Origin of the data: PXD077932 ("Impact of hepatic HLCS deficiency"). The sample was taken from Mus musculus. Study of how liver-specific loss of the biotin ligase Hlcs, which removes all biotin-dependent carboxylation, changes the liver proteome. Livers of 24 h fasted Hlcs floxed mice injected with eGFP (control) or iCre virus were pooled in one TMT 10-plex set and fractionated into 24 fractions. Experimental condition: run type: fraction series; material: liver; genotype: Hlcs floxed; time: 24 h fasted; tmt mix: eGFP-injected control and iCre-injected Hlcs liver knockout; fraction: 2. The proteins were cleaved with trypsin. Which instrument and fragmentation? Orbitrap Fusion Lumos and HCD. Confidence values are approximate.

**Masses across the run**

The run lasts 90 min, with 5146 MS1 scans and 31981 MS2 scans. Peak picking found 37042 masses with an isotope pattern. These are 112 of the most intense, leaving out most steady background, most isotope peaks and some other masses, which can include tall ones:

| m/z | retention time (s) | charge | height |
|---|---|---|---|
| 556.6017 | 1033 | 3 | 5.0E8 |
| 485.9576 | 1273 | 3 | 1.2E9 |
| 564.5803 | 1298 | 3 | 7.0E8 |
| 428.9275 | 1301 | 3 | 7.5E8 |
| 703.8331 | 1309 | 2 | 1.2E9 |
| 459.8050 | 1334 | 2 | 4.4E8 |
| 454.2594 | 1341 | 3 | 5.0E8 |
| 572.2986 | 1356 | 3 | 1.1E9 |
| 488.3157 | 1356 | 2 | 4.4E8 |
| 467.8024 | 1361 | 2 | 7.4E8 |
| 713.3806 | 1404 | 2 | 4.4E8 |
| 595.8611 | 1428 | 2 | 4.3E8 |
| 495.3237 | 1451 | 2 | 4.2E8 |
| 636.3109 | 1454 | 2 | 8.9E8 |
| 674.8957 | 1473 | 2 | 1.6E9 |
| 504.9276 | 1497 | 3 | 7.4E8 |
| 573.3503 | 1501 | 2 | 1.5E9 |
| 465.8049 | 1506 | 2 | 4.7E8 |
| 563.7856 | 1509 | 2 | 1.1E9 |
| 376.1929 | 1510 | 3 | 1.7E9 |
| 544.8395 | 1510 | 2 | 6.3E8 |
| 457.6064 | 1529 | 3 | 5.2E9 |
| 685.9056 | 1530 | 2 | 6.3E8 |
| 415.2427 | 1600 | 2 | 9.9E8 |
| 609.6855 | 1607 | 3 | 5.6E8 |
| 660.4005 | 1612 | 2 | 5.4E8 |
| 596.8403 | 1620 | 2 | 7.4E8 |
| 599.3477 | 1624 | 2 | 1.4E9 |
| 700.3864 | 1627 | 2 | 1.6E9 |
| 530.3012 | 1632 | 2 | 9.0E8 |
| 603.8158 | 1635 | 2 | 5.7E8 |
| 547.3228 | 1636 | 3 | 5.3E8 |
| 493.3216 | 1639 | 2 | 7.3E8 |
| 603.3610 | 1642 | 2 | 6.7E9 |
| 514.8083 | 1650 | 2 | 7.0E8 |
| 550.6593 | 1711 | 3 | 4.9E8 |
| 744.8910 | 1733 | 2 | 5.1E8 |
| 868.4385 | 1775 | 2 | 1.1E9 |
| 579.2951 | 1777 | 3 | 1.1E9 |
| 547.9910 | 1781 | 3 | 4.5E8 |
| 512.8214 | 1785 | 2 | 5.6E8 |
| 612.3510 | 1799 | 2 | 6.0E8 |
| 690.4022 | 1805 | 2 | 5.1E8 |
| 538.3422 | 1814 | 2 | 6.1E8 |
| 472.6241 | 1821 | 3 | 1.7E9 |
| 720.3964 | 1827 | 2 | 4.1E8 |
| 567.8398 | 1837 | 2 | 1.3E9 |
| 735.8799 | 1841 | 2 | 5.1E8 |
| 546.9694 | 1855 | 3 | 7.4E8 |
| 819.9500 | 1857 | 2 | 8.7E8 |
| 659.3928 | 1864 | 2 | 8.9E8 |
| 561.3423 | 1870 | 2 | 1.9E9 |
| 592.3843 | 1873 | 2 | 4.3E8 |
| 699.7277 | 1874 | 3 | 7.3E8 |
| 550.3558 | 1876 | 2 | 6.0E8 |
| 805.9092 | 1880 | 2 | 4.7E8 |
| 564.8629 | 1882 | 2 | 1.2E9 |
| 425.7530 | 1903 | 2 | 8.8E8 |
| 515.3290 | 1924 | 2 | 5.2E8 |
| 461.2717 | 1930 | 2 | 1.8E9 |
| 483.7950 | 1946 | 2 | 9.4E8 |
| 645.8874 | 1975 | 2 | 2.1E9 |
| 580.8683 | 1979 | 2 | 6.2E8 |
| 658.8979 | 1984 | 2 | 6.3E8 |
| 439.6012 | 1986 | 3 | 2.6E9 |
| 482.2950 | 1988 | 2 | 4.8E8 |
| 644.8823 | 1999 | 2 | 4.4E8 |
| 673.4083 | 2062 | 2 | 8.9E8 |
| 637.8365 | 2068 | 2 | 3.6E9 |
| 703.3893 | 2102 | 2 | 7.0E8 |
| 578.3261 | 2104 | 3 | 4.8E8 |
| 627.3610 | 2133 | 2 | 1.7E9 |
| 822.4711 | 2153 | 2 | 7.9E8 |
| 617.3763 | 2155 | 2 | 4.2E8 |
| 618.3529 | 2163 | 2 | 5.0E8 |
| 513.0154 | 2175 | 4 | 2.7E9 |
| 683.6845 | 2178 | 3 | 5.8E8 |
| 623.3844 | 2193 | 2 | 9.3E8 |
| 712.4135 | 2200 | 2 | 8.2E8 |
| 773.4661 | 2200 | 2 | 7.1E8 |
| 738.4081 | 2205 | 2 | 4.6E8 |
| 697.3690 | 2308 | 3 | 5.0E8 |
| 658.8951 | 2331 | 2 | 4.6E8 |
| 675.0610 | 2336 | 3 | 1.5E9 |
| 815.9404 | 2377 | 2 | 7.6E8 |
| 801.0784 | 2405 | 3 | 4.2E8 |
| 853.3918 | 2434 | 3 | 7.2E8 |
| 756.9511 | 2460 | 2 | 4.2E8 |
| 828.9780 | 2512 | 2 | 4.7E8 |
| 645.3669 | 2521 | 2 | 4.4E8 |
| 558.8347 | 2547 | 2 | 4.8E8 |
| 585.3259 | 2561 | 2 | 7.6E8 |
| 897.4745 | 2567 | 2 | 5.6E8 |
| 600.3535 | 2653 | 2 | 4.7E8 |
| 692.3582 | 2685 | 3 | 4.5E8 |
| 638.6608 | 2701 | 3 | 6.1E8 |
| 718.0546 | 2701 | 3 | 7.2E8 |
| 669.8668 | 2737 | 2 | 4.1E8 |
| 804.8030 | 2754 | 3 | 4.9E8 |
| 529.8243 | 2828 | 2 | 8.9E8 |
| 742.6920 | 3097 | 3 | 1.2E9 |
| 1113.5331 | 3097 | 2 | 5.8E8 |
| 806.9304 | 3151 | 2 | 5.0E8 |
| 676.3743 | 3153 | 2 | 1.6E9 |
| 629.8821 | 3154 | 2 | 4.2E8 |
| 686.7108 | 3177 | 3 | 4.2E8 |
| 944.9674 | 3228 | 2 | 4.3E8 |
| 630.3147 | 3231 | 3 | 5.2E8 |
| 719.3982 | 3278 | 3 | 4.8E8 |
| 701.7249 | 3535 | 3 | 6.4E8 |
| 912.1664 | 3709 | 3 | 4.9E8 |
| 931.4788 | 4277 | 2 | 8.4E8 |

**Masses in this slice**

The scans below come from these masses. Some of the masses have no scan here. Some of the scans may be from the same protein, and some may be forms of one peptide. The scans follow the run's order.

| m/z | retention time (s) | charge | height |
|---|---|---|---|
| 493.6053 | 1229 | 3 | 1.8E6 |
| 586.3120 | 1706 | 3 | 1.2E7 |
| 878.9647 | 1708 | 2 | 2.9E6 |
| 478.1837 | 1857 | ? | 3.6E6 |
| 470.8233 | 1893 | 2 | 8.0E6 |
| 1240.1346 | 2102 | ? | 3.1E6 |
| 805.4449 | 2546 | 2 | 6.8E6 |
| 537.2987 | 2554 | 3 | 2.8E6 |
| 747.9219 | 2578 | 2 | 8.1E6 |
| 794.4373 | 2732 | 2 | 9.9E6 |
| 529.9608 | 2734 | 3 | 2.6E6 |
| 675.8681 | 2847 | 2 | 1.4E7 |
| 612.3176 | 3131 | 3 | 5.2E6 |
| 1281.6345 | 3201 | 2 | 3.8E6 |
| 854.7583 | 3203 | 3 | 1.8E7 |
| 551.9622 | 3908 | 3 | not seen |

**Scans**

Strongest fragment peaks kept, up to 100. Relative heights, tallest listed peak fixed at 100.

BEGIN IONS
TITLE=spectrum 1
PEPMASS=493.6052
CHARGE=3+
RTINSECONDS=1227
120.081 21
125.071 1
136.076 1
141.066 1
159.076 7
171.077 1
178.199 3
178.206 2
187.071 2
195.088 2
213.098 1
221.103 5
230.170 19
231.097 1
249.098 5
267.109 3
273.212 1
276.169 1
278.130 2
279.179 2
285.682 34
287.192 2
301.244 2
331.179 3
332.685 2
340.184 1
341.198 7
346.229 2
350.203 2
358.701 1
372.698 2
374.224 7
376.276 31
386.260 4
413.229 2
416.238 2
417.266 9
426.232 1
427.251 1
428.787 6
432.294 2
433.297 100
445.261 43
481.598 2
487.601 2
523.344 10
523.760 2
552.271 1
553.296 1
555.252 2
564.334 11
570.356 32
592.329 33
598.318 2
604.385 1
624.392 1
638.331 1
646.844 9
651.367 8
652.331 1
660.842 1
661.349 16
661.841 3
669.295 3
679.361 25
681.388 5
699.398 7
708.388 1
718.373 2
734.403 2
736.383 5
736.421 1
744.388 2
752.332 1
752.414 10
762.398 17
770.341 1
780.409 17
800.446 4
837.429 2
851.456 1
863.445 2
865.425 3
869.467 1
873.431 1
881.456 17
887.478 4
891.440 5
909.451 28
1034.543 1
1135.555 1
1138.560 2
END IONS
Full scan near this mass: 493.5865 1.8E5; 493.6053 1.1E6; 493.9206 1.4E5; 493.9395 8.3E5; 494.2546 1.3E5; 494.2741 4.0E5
First choice: [TMT6plex]-GSAFSTEHGK[TMT6plex]
Reliability: 0.99
From: UV radiation resistance-associated protein (Uvrag, Q8K245)
Peak labels: y2 (433.297); b3 (445.261); y3 2+ (285.682); b4 (592.329); y3 (570.356); y1 (376.276); b7 (909.451); b5 (679.361); imm F (120.081); tag ion (230.170); b6 (780.409); b6-H2O (762.398); a7 (881.456); b5-H2O (661.349); a4 (564.334); a6 (752.414); a3 (417.266); a5 (651.367); y4 (699.398); b2 (374.224); y4-H2O 2+ (341.198); int SA (159.076); b7-H2O (891.440); y4-H2O (681.388); int EH-H2O (249.098); y5 (800.446); y6 (887.478); int EH (267.109); int HG (195.088); b8 2+ (523.760); a2 (346.229); prec-H2O 3+ (487.601); b1 (287.192); y4 2+ (350.203); y6-H2O (869.467); int SA-H2O (141.066); b9 2+ (552.271); b3-H2O (427.251); y7 (1034.543); y8 2+ (553.296); int TE (231.097)

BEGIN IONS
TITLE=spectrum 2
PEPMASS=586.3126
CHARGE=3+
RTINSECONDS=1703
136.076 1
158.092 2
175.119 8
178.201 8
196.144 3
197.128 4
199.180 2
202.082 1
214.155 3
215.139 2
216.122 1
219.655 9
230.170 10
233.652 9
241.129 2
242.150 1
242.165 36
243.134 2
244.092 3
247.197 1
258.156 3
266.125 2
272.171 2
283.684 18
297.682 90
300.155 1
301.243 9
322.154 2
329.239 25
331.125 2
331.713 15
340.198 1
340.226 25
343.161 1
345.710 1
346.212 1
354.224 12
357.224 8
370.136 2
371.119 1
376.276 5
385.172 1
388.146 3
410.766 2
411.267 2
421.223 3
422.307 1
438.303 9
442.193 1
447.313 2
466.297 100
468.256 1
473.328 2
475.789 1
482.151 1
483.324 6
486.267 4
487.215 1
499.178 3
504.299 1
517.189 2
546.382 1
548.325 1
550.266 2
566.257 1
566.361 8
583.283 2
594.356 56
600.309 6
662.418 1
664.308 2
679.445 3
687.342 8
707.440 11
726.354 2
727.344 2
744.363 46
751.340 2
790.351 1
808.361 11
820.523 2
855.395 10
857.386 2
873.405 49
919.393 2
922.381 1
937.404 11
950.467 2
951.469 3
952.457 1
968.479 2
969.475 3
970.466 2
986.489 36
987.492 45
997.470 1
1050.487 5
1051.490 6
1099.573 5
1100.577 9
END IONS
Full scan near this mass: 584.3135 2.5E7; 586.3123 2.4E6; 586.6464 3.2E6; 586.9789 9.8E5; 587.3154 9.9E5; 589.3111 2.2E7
First choice: [TMT6plex]-VHQILEGSNEVM[Oxidation]R
Reliability: 0.99
From: Isobutyryl-CoA dehydrogenase, mitochondrial (Acad8, Q9D7B6)
Peak labels: b2 (466.297); b3 2+ (297.682); b3 (594.356); y8-CH4SO (873.405); y7-CH4SO (744.363); y9-CH4SO (986.489); b1 (329.239); b4 2+ (354.224); y7 (808.361); b4 (707.440); y8 (937.404); tag ion (230.170); a2 (438.303); b2 2+ (233.652); a1 (301.243); a3 (566.361); y1 (175.119); y6-CH4SO (687.342); y3-CH4SO (357.224); y5-CH4SO (600.309); y10-CH4SO (1099.573); y9 (1050.487); y4-CH4SO (486.267); y2-CH4SO (258.156); int QI-CO (214.155); y3 (421.223); a4 (679.445); int NE (244.092); int EGSN (388.146); y6 (751.340); y5 (664.308); int LE-CO (215.139); b5 (820.523); y8-H2O (919.393); y2 (322.154); int LE (243.134); y4 (550.266); int HQ (266.125); b5 2+ (410.766); int SNE (331.125); y1-NH3 (158.092); int LEG (300.155); b4-NH3 2+ (345.710); int SN (202.082); y7-H2O (790.351); int NEV (343.161); int QI (242.150)

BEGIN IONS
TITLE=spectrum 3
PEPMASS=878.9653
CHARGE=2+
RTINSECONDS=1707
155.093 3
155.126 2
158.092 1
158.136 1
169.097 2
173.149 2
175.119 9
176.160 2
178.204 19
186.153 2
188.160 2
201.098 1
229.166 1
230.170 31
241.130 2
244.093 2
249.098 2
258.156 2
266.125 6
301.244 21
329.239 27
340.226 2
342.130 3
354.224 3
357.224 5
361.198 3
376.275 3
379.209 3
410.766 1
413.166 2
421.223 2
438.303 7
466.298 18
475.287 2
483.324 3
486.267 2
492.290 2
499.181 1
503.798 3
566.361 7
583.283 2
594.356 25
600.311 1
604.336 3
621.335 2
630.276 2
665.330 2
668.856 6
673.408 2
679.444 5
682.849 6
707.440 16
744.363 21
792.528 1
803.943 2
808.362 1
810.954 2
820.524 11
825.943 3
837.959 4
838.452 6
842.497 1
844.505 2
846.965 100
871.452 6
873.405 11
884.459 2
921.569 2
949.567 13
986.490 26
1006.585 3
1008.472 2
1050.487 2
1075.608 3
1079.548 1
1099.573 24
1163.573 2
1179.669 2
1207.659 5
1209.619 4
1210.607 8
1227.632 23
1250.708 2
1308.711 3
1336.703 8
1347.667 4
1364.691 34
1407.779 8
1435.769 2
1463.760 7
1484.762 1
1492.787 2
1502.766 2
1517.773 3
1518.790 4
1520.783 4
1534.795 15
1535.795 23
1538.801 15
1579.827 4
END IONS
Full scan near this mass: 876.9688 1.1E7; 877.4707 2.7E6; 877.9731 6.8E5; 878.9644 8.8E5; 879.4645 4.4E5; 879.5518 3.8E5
The same neutral mass as scan 2, in a different charge state and at about the same time. Shared peaks include that scan's b2, b3, b4, b5, y1, y3, y7 and y9.
First choice: [TMT6plex]-VHQILEGSNEVM[Oxidation]R
Reliability: 0.99
From: Isobutyryl-CoA dehydrogenase, mitochondrial (Acad8, Q9D7B6)
Peak labels: prec-CH4SO 2+ (846.965); y12-CH4SO (1364.691); tag ion (230.170); b1 (329.239); y9-CH4SO (986.490); b3 (594.356); y10-CH4SO (1099.573); y11-CH4SO (1227.632); a1 (301.244); y7-CH4SO (744.363); b2 (466.298); b4 (707.440); b6 (949.567); y8-CH4SO (873.405); b5 (820.524); y1 (175.119); a11 (1407.779); b10 (1336.703); a3 (566.361); a2 (438.303); b10 2+ (668.856); y3-CH4SO (357.224); a4 (679.444); b9 (1207.659); int HQI (379.209); b9 2+ (604.336); b8-H2O (1075.608); b7 (1006.585); a10 (1308.711); b7 2+ (503.798); b11 (1435.769); y2-CH4SO (258.156); y9 (1050.487); a6 (921.569); y10 (1163.573); y3 (421.223); y4-CH4SO (486.267); b6 2+ (475.287); a9 (1179.669); int HQIL (492.290); a5 (792.528); y5-CH4SO (600.311); y1-NH3 (158.092); y7 (808.362)

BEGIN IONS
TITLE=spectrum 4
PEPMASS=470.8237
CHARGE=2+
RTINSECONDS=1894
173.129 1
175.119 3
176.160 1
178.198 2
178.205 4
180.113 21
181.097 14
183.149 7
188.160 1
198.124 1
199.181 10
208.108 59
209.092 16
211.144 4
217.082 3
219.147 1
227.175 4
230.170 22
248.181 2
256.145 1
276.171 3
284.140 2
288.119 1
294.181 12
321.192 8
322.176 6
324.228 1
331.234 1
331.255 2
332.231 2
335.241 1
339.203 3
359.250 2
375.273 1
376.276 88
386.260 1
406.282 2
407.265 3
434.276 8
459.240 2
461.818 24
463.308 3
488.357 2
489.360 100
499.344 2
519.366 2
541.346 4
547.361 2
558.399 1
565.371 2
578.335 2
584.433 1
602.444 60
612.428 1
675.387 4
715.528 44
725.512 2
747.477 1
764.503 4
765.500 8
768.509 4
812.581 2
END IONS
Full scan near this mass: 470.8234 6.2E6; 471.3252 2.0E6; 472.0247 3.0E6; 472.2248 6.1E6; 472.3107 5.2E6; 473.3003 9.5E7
First choice: AGIPIIK[TMT6plex]
Reliability: 0.55
Other possibilities: AGPIIIK[TMT6plex] (0.35)
These differ by one swap of neighbours.
From: Son of sevenless homolog 1 (Sos1, Q62245), if the peptide is right
Peak labels for the first candidate: y2 (489.360); y1 (376.276); y3 (602.444); prec-H2O 2+ (461.818); tag ion (230.170); int II-CO (199.181); b4-H2O (321.192); b5-H2O (434.276); int IP-CO (183.149); int IP (211.144); int II (227.175); b4 (339.203); b6-H2O (547.361); b6 (565.371); y1-NH3 (359.250); y5 (812.581); int IPI (324.228); y3-H2O (584.433)

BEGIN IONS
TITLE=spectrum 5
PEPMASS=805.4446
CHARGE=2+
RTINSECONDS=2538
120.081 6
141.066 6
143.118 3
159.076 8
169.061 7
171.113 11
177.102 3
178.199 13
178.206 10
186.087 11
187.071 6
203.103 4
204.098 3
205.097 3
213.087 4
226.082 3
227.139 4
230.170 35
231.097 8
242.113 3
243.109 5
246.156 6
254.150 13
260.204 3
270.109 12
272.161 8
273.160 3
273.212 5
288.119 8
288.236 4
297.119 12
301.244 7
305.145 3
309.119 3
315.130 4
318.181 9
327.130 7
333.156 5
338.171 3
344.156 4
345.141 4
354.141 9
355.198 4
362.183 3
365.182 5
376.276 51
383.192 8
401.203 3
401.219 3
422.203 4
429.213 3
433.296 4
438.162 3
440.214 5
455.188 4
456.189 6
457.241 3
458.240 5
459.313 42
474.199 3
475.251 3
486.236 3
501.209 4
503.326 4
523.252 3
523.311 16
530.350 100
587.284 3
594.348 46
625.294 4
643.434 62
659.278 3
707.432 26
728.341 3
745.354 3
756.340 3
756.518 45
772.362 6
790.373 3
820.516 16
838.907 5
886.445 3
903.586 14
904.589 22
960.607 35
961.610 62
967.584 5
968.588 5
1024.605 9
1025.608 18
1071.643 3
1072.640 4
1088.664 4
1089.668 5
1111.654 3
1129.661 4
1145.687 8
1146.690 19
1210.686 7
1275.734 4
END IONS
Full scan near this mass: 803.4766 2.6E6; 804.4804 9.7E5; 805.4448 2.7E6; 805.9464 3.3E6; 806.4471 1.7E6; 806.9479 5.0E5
First choice: IGTEGQGFLIAM[Oxidation]K[TMT6plex]
Reliability: 0.99
From: Isobutyryl-CoA dehydrogenase, mitochondrial (Acad8, Q9D7B6)
Peak labels: y3-CH4SO (530.350); y4-CH4SO (643.434); y1 (376.276); y3 (594.348); y5-CH4SO (756.518); y2-CH4SO (459.313); y7-CH4SO (960.607); tag ion (230.170); y4 (707.432); y2 (523.311); y5 (820.516); y6-CH4SO (903.586); b3-H2O (254.150); int GTE-H2O (270.109); int EGQ-H2O (297.119); b2 (171.113); int GFL (318.181); y7 (1024.605); b3 (272.161); y9-CH4SO (1145.687); b4-H2O (383.192); int GTE (288.119); b8-H2O (772.362); imm F (120.081); y8-CH4SO isotope (1089.668); b5-H2O (440.214); int GQG (243.109); int QGF (333.156); y6 isotope (968.588); y6 (967.584); int EGQ (315.130); y8-CH4SO (1088.664); b7-H2O (625.294); int GTEG (345.141); a2 (143.118); b8 (790.373); b4 (401.203)

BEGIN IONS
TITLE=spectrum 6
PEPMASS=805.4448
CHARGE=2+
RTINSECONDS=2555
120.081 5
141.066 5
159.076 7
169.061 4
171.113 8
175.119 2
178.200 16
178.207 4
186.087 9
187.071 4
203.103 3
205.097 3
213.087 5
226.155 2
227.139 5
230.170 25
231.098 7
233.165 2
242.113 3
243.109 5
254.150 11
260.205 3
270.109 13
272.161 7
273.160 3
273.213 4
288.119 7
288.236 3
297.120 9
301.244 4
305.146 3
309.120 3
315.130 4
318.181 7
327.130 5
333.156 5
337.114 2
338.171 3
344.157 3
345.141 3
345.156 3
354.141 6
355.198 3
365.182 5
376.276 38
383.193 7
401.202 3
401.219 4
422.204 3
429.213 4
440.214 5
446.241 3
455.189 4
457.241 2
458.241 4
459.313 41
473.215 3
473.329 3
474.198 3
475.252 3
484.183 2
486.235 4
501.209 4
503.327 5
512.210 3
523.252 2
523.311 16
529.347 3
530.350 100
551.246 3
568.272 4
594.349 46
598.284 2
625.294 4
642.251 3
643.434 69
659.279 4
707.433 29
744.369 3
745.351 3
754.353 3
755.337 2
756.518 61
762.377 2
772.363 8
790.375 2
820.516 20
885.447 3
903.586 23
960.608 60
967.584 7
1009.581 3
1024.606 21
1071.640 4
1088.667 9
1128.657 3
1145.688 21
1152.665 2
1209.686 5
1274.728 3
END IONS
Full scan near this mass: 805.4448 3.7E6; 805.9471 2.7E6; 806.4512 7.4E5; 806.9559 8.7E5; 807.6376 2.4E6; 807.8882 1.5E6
The same precursor as scan 5 and at about the same time. Shared peaks include scan 5's b8, y1, y2, y3, y4, y5, y6 and y7.
First choice: IGTEGQGFLIAM[Oxidation]K[TMT6plex]
Reliability: 0.99
From: Isobutyryl-CoA dehydrogenase, mitochondrial (Acad8, Q9D7B6)
Peak labels: y3-CH4SO (530.350); y4-CH4SO (643.434); y5-CH4SO (756.518); y7-CH4SO (960.608); y3 (594.349); y2-CH4SO (459.313); y1 (376.276); y4 (707.433); tag ion (230.170); y6-CH4SO (903.586); y9-CH4SO (1145.688); y7 (1024.606); y5 (820.516); y2 (523.311); int GTE-H2O (270.109); b3-H2O (254.150); y8-CH4SO (1088.667); int EGQ-H2O (297.120); b2 (171.113); b8-H2O (772.363); y6 (967.584); b3 (272.161); int GTE (288.119); b4-H2O (383.193); int GFL (318.181); imm F (120.081); b5-H2O (440.214); int QGF (333.156); y9 (1209.686); int GQG (243.109); int EGQ (315.130); b6-H2O (568.272); b7-H2O (625.294); b4 (401.202); y10-CH4SO (1274.728); b9-H2O (885.447); int QGFL (446.241); int GTEG (345.141); b8 (790.375); y8 (1152.665); a8 (762.377)

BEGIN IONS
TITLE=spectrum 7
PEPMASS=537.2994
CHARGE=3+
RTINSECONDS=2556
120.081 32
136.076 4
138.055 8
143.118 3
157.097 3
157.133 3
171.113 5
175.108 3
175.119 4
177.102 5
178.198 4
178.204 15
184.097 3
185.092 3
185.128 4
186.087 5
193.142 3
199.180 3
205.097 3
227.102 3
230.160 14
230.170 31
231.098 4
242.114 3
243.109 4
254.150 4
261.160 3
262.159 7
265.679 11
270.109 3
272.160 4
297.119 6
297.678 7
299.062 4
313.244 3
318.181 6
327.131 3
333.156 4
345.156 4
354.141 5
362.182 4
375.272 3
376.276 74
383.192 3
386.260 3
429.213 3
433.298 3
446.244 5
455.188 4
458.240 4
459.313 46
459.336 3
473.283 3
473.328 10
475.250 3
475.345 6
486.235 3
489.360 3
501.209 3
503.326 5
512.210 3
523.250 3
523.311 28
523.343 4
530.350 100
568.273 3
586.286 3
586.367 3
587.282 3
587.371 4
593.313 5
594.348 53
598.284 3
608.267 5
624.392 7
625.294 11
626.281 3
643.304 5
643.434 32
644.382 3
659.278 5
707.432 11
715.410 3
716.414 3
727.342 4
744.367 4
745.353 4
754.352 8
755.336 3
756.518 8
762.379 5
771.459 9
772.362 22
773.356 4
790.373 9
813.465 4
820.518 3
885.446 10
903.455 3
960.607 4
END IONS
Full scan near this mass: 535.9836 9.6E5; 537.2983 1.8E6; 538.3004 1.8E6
The same neutral mass as scan 6, at another charge and at about the same time. The peaks in common include that scan's b2, b3, b8, y1, y2, y3, y4 and y5.
First choice: IGTEGQGFLIAM[Oxidation]K[TMT6plex]
Reliability: 0.99
From: Isobutyryl-CoA dehydrogenase, mitochondrial (Acad8, Q9D7B6)
Peak labels: y3-CH4SO (530.350); y1 (376.276); y3 (594.348); y2-CH4SO (459.313); y4-CH4SO (643.434); imm F (120.081); tag ion (230.170); y2 (523.311); b8-H2O (772.362); y2-CH4SO 2+ (230.160); b7-H2O (625.294); y3-CH4SO 2+ (265.679); y4 (707.432); b9-H2O (885.446); b8 (790.373); y5-CH4SO (756.518); y2 2+ (262.159); y3 2+ (297.678); int GFL (318.181); b2 (171.113); a8 (762.379); b7 (643.304); b3 (272.160); int QGF (333.156); b3-H2O (254.150); int GQG (243.109); y7-CH4SO (960.607); a2 (143.118); b6 (586.286); b6-H2O (568.273); b9 (903.455); b4-H2O (383.192); b7-NH3 (626.281); y5 (820.518)

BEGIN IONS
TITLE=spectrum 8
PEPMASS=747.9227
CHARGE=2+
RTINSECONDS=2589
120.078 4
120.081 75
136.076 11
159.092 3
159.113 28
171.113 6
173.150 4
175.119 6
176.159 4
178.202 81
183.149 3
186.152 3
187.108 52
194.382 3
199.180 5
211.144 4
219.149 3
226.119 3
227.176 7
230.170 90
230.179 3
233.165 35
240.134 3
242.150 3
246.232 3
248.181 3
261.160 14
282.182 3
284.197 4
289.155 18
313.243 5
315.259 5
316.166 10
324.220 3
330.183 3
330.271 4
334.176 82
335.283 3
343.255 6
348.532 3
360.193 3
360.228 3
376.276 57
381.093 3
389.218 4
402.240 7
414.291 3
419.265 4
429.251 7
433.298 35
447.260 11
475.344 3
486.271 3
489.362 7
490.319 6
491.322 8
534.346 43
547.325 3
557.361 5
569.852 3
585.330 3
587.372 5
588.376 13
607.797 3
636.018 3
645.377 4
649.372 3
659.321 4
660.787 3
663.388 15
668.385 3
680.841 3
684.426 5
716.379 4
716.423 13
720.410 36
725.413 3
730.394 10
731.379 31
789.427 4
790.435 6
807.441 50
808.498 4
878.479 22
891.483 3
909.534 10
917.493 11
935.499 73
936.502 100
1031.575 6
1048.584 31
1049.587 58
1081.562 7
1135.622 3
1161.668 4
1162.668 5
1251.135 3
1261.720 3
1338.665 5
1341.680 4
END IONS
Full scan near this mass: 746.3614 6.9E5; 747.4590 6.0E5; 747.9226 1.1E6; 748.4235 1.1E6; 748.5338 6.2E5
First choice: SVFILGASGETGK[TMT6plex]
Reliability: 0.99
From: Protein HTATIP2 (Htatip2, Q9Z2G9)
Peak labels: tag ion (230.170); b3 (334.176); imm F (120.081); y8 (935.499); y1 (376.276); b2 (187.108); y6 (807.441); y3 (534.346); y5 (720.410); y2 (433.298); int FI-CO (233.165); y9 (1048.584); a2 (159.113); y7 (878.479); y4 (663.388); int FI (261.160); y8-H2O (917.493); b4 (447.260); b3-H2O (316.166); int IL (227.176); b4-H2O (429.251); int LG (171.113); y10 isotope (1162.668); int IL-CO (199.180); y10 (1161.668); y6-H2O (789.427); int ILG (284.197); a4 (419.265); y4-H2O (645.377); int LGA (242.150); int VFI (360.228)

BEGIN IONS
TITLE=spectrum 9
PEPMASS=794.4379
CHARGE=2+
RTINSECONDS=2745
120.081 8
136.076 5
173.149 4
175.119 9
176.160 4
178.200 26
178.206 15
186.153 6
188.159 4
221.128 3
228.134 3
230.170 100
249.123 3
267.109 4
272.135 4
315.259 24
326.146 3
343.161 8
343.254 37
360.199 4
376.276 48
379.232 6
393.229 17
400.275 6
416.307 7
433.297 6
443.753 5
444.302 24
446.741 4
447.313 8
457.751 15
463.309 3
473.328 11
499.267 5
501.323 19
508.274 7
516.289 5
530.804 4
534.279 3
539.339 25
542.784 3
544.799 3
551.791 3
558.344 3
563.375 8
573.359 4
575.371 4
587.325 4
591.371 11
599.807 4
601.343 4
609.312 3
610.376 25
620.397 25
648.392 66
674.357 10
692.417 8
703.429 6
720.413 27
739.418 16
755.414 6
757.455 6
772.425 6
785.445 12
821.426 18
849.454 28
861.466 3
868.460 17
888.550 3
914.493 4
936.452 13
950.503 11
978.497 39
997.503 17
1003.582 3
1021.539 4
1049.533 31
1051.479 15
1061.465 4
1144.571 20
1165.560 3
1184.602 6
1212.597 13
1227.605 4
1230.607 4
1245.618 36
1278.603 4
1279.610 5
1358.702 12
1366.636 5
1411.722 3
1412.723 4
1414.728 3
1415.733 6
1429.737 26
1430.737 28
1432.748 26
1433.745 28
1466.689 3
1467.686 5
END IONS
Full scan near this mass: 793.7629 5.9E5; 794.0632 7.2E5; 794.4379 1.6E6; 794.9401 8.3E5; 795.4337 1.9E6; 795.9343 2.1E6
First choice: [TMT6plex]-LTFEEEAYK[TMT6plex]
Reliability: 0.99
From: Protein HTATIP2 (Htatip2, Q9Z2G9)
Peak labels: tag ion (230.170); y1 (376.276); b6 (978.497); b1 (343.254); y8 (1245.618); b7 (1049.533); b5 (849.454); b4 (720.413); y2 (539.339); y3 (610.376); b2 (444.302); a1 (315.259); y7 (1144.571); y6 (997.503); y5 (868.460); y4 (739.418); b8 (1212.597); b3 (591.371); a6 (950.503); imm F (120.081); a4 (692.417); a3 (563.375); a2 (416.307); a8 (1184.602); imm Y (136.076); b3-H2O (573.359); a7 (1021.539); y8-H2O (1227.605)

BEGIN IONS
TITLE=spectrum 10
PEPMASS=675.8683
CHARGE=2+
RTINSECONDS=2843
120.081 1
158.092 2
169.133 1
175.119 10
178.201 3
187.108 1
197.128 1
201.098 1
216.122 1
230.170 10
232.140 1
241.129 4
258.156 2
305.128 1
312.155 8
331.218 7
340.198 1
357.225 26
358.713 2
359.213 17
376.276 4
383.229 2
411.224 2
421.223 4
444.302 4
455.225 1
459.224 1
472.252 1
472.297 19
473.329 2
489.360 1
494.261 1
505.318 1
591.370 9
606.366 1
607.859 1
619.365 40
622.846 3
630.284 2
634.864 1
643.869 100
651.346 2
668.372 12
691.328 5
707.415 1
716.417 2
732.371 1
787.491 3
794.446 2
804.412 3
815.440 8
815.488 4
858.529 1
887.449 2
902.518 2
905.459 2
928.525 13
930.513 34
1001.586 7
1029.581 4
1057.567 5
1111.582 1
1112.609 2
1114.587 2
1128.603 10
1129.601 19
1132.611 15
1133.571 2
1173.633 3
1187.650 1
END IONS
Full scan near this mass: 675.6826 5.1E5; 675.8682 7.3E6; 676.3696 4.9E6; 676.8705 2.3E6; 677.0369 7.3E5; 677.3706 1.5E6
First choice: [TMT6plex]-ELFPVDVM[Oxidation]R
Reliability: 0.99
From: Isobutyryl-CoA dehydrogenase, mitochondrial (Acad8, Q9D7B6)
Peak labels: prec-CH4SO 2+ (643.869); b3 (619.365); b6 (930.513); y3-CH4SO (357.225); b2 (472.297); b1 (359.213); y8-CH4SO (928.525); y6-CH4SO (668.372); tag ion (230.170); y1 (175.119); a3 (591.370); int PVD (312.155); y7-CH4SO (815.440); a7 (1001.586); a1 (331.218); b7 (1029.581); a2 (444.302); b5 (815.488); y3 (421.223); a5 (787.491); a6 (902.518); b4 (716.417); y1-NH3 (158.092); int PVDV (411.224); y2-CH4SO (258.156); imm F (120.081); y4-CH4SO (472.252); int FPVD (459.224); y6 (732.371); y2-NH3 (305.128)

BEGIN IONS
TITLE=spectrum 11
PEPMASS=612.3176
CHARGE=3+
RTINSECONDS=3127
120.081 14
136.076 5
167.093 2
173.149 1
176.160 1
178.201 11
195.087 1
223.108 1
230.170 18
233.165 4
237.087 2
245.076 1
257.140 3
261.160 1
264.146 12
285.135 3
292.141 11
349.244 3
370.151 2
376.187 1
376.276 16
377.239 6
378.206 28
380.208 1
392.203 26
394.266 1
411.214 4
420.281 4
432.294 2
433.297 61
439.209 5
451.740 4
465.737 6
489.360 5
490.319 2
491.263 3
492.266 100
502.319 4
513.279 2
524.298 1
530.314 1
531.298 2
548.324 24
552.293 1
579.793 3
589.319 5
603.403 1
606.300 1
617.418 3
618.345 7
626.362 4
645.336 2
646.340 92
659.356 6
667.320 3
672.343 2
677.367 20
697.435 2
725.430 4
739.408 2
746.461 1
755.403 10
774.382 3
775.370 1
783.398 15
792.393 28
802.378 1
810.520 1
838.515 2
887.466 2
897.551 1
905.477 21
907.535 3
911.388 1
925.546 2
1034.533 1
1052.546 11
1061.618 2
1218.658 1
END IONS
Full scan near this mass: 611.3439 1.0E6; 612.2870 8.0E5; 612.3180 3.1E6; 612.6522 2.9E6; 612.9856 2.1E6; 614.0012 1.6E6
First choice: [TMT6plex]-FDPGHFLDEN[Deamidated]GK[TMT6plex]
Reliability: 0.99
From: Cytochrome P450 2C50 (Cyp2c50, Q91X77) (or a close relative)
Peak labels: b2 (492.266); b4 (646.340); y2 (433.297); y5 (792.393); b5 2+ (392.203); y3 (548.324); y6 (905.477); y4 (677.367); tag ion (230.170); y1 (376.276); b5 (783.398); imm F (120.081); y7 (1052.546); int PGH (292.141); a5 (755.403); a4 (618.345); b6 2+ (465.737); y4-H2O (659.356); b1 (377.239); b3 (589.319); int PGHF (439.209); int FL-CO (233.165); b8 2+ (579.793); int PGHFLD (667.320); y5-H2O (774.382); a1 (349.244); int HF-CO (257.140); int HF (285.135); y6-H2O (887.466); y3-NH3 (531.298); y10 2+ (672.343); int GH-CO (167.093); b7-H2O 2+ (513.279); int PGHFL (552.293); int FL (261.160); int GH (195.087); y3-H2O (530.314); int FLD (376.187); y7-H2O (1034.533); int DE (245.076); y5-NH3 (775.370)

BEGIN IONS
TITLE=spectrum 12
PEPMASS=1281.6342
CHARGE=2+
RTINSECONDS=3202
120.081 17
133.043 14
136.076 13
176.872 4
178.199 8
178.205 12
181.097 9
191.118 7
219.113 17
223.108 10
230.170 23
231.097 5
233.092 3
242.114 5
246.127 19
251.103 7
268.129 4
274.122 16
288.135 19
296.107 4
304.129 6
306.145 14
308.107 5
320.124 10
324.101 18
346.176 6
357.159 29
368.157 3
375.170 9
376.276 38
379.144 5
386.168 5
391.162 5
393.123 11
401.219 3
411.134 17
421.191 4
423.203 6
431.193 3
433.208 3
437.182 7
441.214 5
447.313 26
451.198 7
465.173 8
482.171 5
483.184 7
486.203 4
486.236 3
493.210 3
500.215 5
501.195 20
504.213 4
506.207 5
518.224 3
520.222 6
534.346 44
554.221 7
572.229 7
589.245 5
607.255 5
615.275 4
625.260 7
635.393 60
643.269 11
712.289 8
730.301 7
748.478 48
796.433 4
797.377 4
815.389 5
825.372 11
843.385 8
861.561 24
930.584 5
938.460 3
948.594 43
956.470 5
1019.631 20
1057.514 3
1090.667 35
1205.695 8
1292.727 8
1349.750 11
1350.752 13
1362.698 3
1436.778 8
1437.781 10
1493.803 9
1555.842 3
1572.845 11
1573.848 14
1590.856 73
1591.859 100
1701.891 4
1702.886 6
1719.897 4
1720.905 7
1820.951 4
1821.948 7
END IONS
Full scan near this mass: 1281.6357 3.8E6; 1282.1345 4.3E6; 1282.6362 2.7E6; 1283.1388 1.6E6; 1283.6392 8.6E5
First choice: FASYC[Carbamidomethyl]LTEPGSGSDAASLLTSAK[TMT6plex]
Reliability: 0.99
From: Isobutyryl-CoA dehydrogenase, mitochondrial (Acad8, Q9D7B6)
Peak labels: y15 isotope (1591.859); y15 (1590.856); y4 (635.393); y5 (748.478); y3 (534.346); y7 (948.594); y1 (376.276); y9 (1090.667); int C[Carbamidomethyl]LT-H2O (357.159); y2 (447.313); y6 (861.561); tag ion (230.170); y8 (1019.631); int PGSGSD (501.195); int C[Carbamidomethyl]L-CO (246.127); b3-H2O (288.135); int YC[Carbamidomethyl] (324.101); imm F (120.081); b2 (219.113); int SYC[Carbamidomethyl] (411.134); int C[Carbamidomethyl]L (274.122); imm C(cam) (133.043); b3 (306.145); y15-H2O isotope (1573.848); imm Y (136.076); y12 isotope (1350.752); y12 (1349.750); y15-H2O (1572.845); int SYC[Carbamidomethyl]-H2O (393.123); y13 isotope (1437.781); int SY-CO (223.108); int C[Carbamidomethyl]LT (375.170); y14 (1493.803); y13 (1436.778); y10 (1205.695); y11 (1292.727); y17 isotope (1821.948); b4-H2O (451.198); a2 (191.118); int SY (251.103); y16 isotope (1720.905); y16-NH3 (1702.886); y7-H2O (930.584); int ASYC[Carbamidomethyl] (482.171); int PGS (242.114); int PGSGS (386.168); int TE (231.097); int C[Carbamidomethyl]LTE (504.213); y17 (1820.951); y16 (1719.897); y16-H2O (1701.891); int YC[Carbamidomethyl]-CO (296.107); int SY-H2O (233.092)

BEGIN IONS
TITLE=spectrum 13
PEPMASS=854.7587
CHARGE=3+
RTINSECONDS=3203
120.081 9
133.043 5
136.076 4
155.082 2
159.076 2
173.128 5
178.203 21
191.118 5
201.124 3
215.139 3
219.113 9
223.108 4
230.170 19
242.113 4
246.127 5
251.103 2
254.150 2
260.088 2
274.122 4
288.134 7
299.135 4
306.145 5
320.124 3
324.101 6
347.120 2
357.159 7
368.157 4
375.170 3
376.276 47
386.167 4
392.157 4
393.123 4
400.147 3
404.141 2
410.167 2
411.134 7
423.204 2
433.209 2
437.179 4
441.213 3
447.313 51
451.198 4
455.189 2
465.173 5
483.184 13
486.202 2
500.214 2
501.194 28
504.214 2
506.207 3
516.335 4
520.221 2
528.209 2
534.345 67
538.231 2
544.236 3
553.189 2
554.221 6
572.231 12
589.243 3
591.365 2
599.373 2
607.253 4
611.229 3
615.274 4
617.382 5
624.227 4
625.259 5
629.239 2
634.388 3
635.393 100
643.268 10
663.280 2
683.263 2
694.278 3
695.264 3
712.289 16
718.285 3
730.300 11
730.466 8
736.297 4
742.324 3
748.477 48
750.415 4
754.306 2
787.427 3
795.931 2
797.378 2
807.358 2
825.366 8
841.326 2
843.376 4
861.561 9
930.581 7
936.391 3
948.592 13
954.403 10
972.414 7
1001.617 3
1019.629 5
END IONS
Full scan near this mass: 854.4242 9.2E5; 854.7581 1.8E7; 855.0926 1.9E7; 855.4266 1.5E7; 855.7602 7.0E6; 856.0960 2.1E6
The same neutral mass as scan 12, in a different charge state and at about the same time. Recurring here: scan 12's y1, y2, y3, y4, y5, y6, y7 and y8.
First choice: FASYC[Carbamidomethyl]LTEPGSGSDAASLLTSAK[TMT6plex]
Reliability: 0.99
From: Isobutyryl-CoA dehydrogenase, mitochondrial (Acad8, Q9D7B6)
Peak labels: y4 (635.393); y3 (534.345); y2 (447.313); y5 (748.477); y1 (376.276); int PGSGSD (501.194); tag ion (230.170); y7 (948.592); b8-H2O (954.403); y6 (861.561); imm F (120.081); b2 (219.113); y5-H2O (730.466); b7-H2O (825.366); b8 (972.414); int C[Carbamidomethyl]LT-H2O (357.159); b3-H2O (288.134); y7-H2O (930.581); int SYC[Carbamidomethyl] (411.134); int YC[Carbamidomethyl] (324.101); imm C(cam) (133.043); y4-H2O (617.382); b3 (306.145); int C[Carbamidomethyl]L-CO (246.127); y8 (1019.629); a2 (191.118); int SL-CO (173.128); int C[Carbamidomethyl]L (274.122); imm Y (136.076); b7 (843.376); int SYC[Carbamidomethyl]-H2O (393.123); int SY-CO (223.108); int PGSG (299.135); int PGS (242.113); int PGSGS (386.167); b4-H2O (451.198); y3-H2O (516.335); int C[Carbamidomethyl]LT (375.170); b5-H2O (611.229); y8-H2O (1001.617); int LT (215.139); int SL (201.124); b6 (742.324); y15 2+ (795.931); int YC[Carbamidomethyl]LT (538.231); int PG (155.082); int SGSD (347.120); int SY (251.103); int AS (159.076); int GSD (260.088); b5 (629.239); int C[Carbamidomethyl]LTE (504.214)

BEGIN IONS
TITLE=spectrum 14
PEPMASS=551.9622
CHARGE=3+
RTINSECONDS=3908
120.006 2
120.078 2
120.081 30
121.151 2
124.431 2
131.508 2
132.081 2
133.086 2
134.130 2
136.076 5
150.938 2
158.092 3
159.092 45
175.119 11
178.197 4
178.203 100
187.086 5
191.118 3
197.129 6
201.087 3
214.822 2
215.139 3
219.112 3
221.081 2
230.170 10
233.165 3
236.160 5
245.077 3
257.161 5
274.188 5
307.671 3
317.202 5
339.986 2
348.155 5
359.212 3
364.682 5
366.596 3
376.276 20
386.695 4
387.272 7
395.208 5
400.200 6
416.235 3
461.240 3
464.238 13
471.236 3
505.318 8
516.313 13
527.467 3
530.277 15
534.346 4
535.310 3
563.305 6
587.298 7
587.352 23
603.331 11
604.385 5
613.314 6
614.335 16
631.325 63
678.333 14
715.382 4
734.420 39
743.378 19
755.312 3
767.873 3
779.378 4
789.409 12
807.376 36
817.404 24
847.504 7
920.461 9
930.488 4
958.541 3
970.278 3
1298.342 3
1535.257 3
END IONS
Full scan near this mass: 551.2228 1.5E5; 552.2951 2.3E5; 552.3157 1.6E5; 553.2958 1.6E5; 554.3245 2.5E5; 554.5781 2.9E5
First choice: [TMT6plex]-SM[Oxidation]VDELFAEIVR
Reliability: 0.99
From: Ras-related protein Rap-2c (Rap2c, Q8BU31)
Peak labels: y6 (734.420); b5 (807.376); imm F (120.081); y5 (587.352); b5-CH4SO (743.378); b4-CH4SO (614.335); b4 (678.333); b2 (464.238); y4 (516.313); y1 (175.119); tag ion (230.170); b6 (920.461); y7 (847.504); y3 (387.272); b3 (563.305); y2-NH3 (257.161); b1 (317.202); int FAE (348.155); y2 (274.188); a5 (779.378); y8-H2O (958.541); a3 (535.310); int ELFA (461.240); y1-NH3 (158.092)

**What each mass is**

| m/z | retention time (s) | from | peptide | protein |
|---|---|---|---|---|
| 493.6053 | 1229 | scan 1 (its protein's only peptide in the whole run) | [TMT6plex]-GSAFSTEHGK[TMT6plex] | Uvrag (rests on one peptide) |
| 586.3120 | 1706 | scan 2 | [TMT6plex]-VHQILEGSNEVM[Oxidation]R | Acad8 |
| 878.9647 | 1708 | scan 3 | [TMT6plex]-VHQILEGSNEVM[Oxidation]R | Acad8 |
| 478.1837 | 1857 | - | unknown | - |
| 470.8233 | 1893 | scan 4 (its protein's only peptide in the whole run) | AGIPIIK[TMT6plex] (uncertain) | Sos1, if the peptide is right (rests on one peptide) |
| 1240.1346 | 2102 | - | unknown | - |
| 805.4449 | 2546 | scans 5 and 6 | IGTEGQGFLIAM[Oxidation]K[TMT6plex] | Acad8 |
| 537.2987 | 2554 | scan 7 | IGTEGQGFLIAM[Oxidation]K[TMT6plex] | Acad8 |
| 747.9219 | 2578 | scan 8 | SVFILGASGETGK[TMT6plex] | Htatip2 |
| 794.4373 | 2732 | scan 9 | [TMT6plex]-LTFEEEAYK[TMT6plex] | Htatip2 |
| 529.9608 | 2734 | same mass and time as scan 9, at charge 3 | [TMT6plex]-LTFEEEAYK[TMT6plex] | Htatip2 |
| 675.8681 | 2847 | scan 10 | [TMT6plex]-ELFPVDVM[Oxidation]R | Acad8 |
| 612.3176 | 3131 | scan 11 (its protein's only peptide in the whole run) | [TMT6plex]-FDPGHFLDEN[Deamidated]GK[TMT6plex] | Cyp2c50 (or a close relative) (rests on one peptide) |
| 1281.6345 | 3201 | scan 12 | FASYC[Carbamidomethyl]LTEPGSGSDAASLLTSAK[TMT6plex] | Acad8 |
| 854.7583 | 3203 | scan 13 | FASYC[Carbamidomethyl]LTEPGSGSDAASLLTSAK[TMT6plex] | Acad8 |
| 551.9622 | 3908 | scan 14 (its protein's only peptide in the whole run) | [TMT6plex]-SM[Oxidation]VDELFAEIVR | Rap2c (rests on one peptide) |

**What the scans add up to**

- Scans 2, 3, 5, 6, 7, 10, 12 and 13: 4 peptides of Isobutyryl-CoA dehydrogenase, mitochondrial (Acad8, Q9D7B6). These scans cover residues 69-77, 153-175, 257-269 and 391-403 of its 413 residues.
- Scans 8 and 9: 2 peptides of Protein HTATIP2 (Htatip2, Q9Z2G9). These scans cover residues 20-32 and 55-63 of its 242 residues.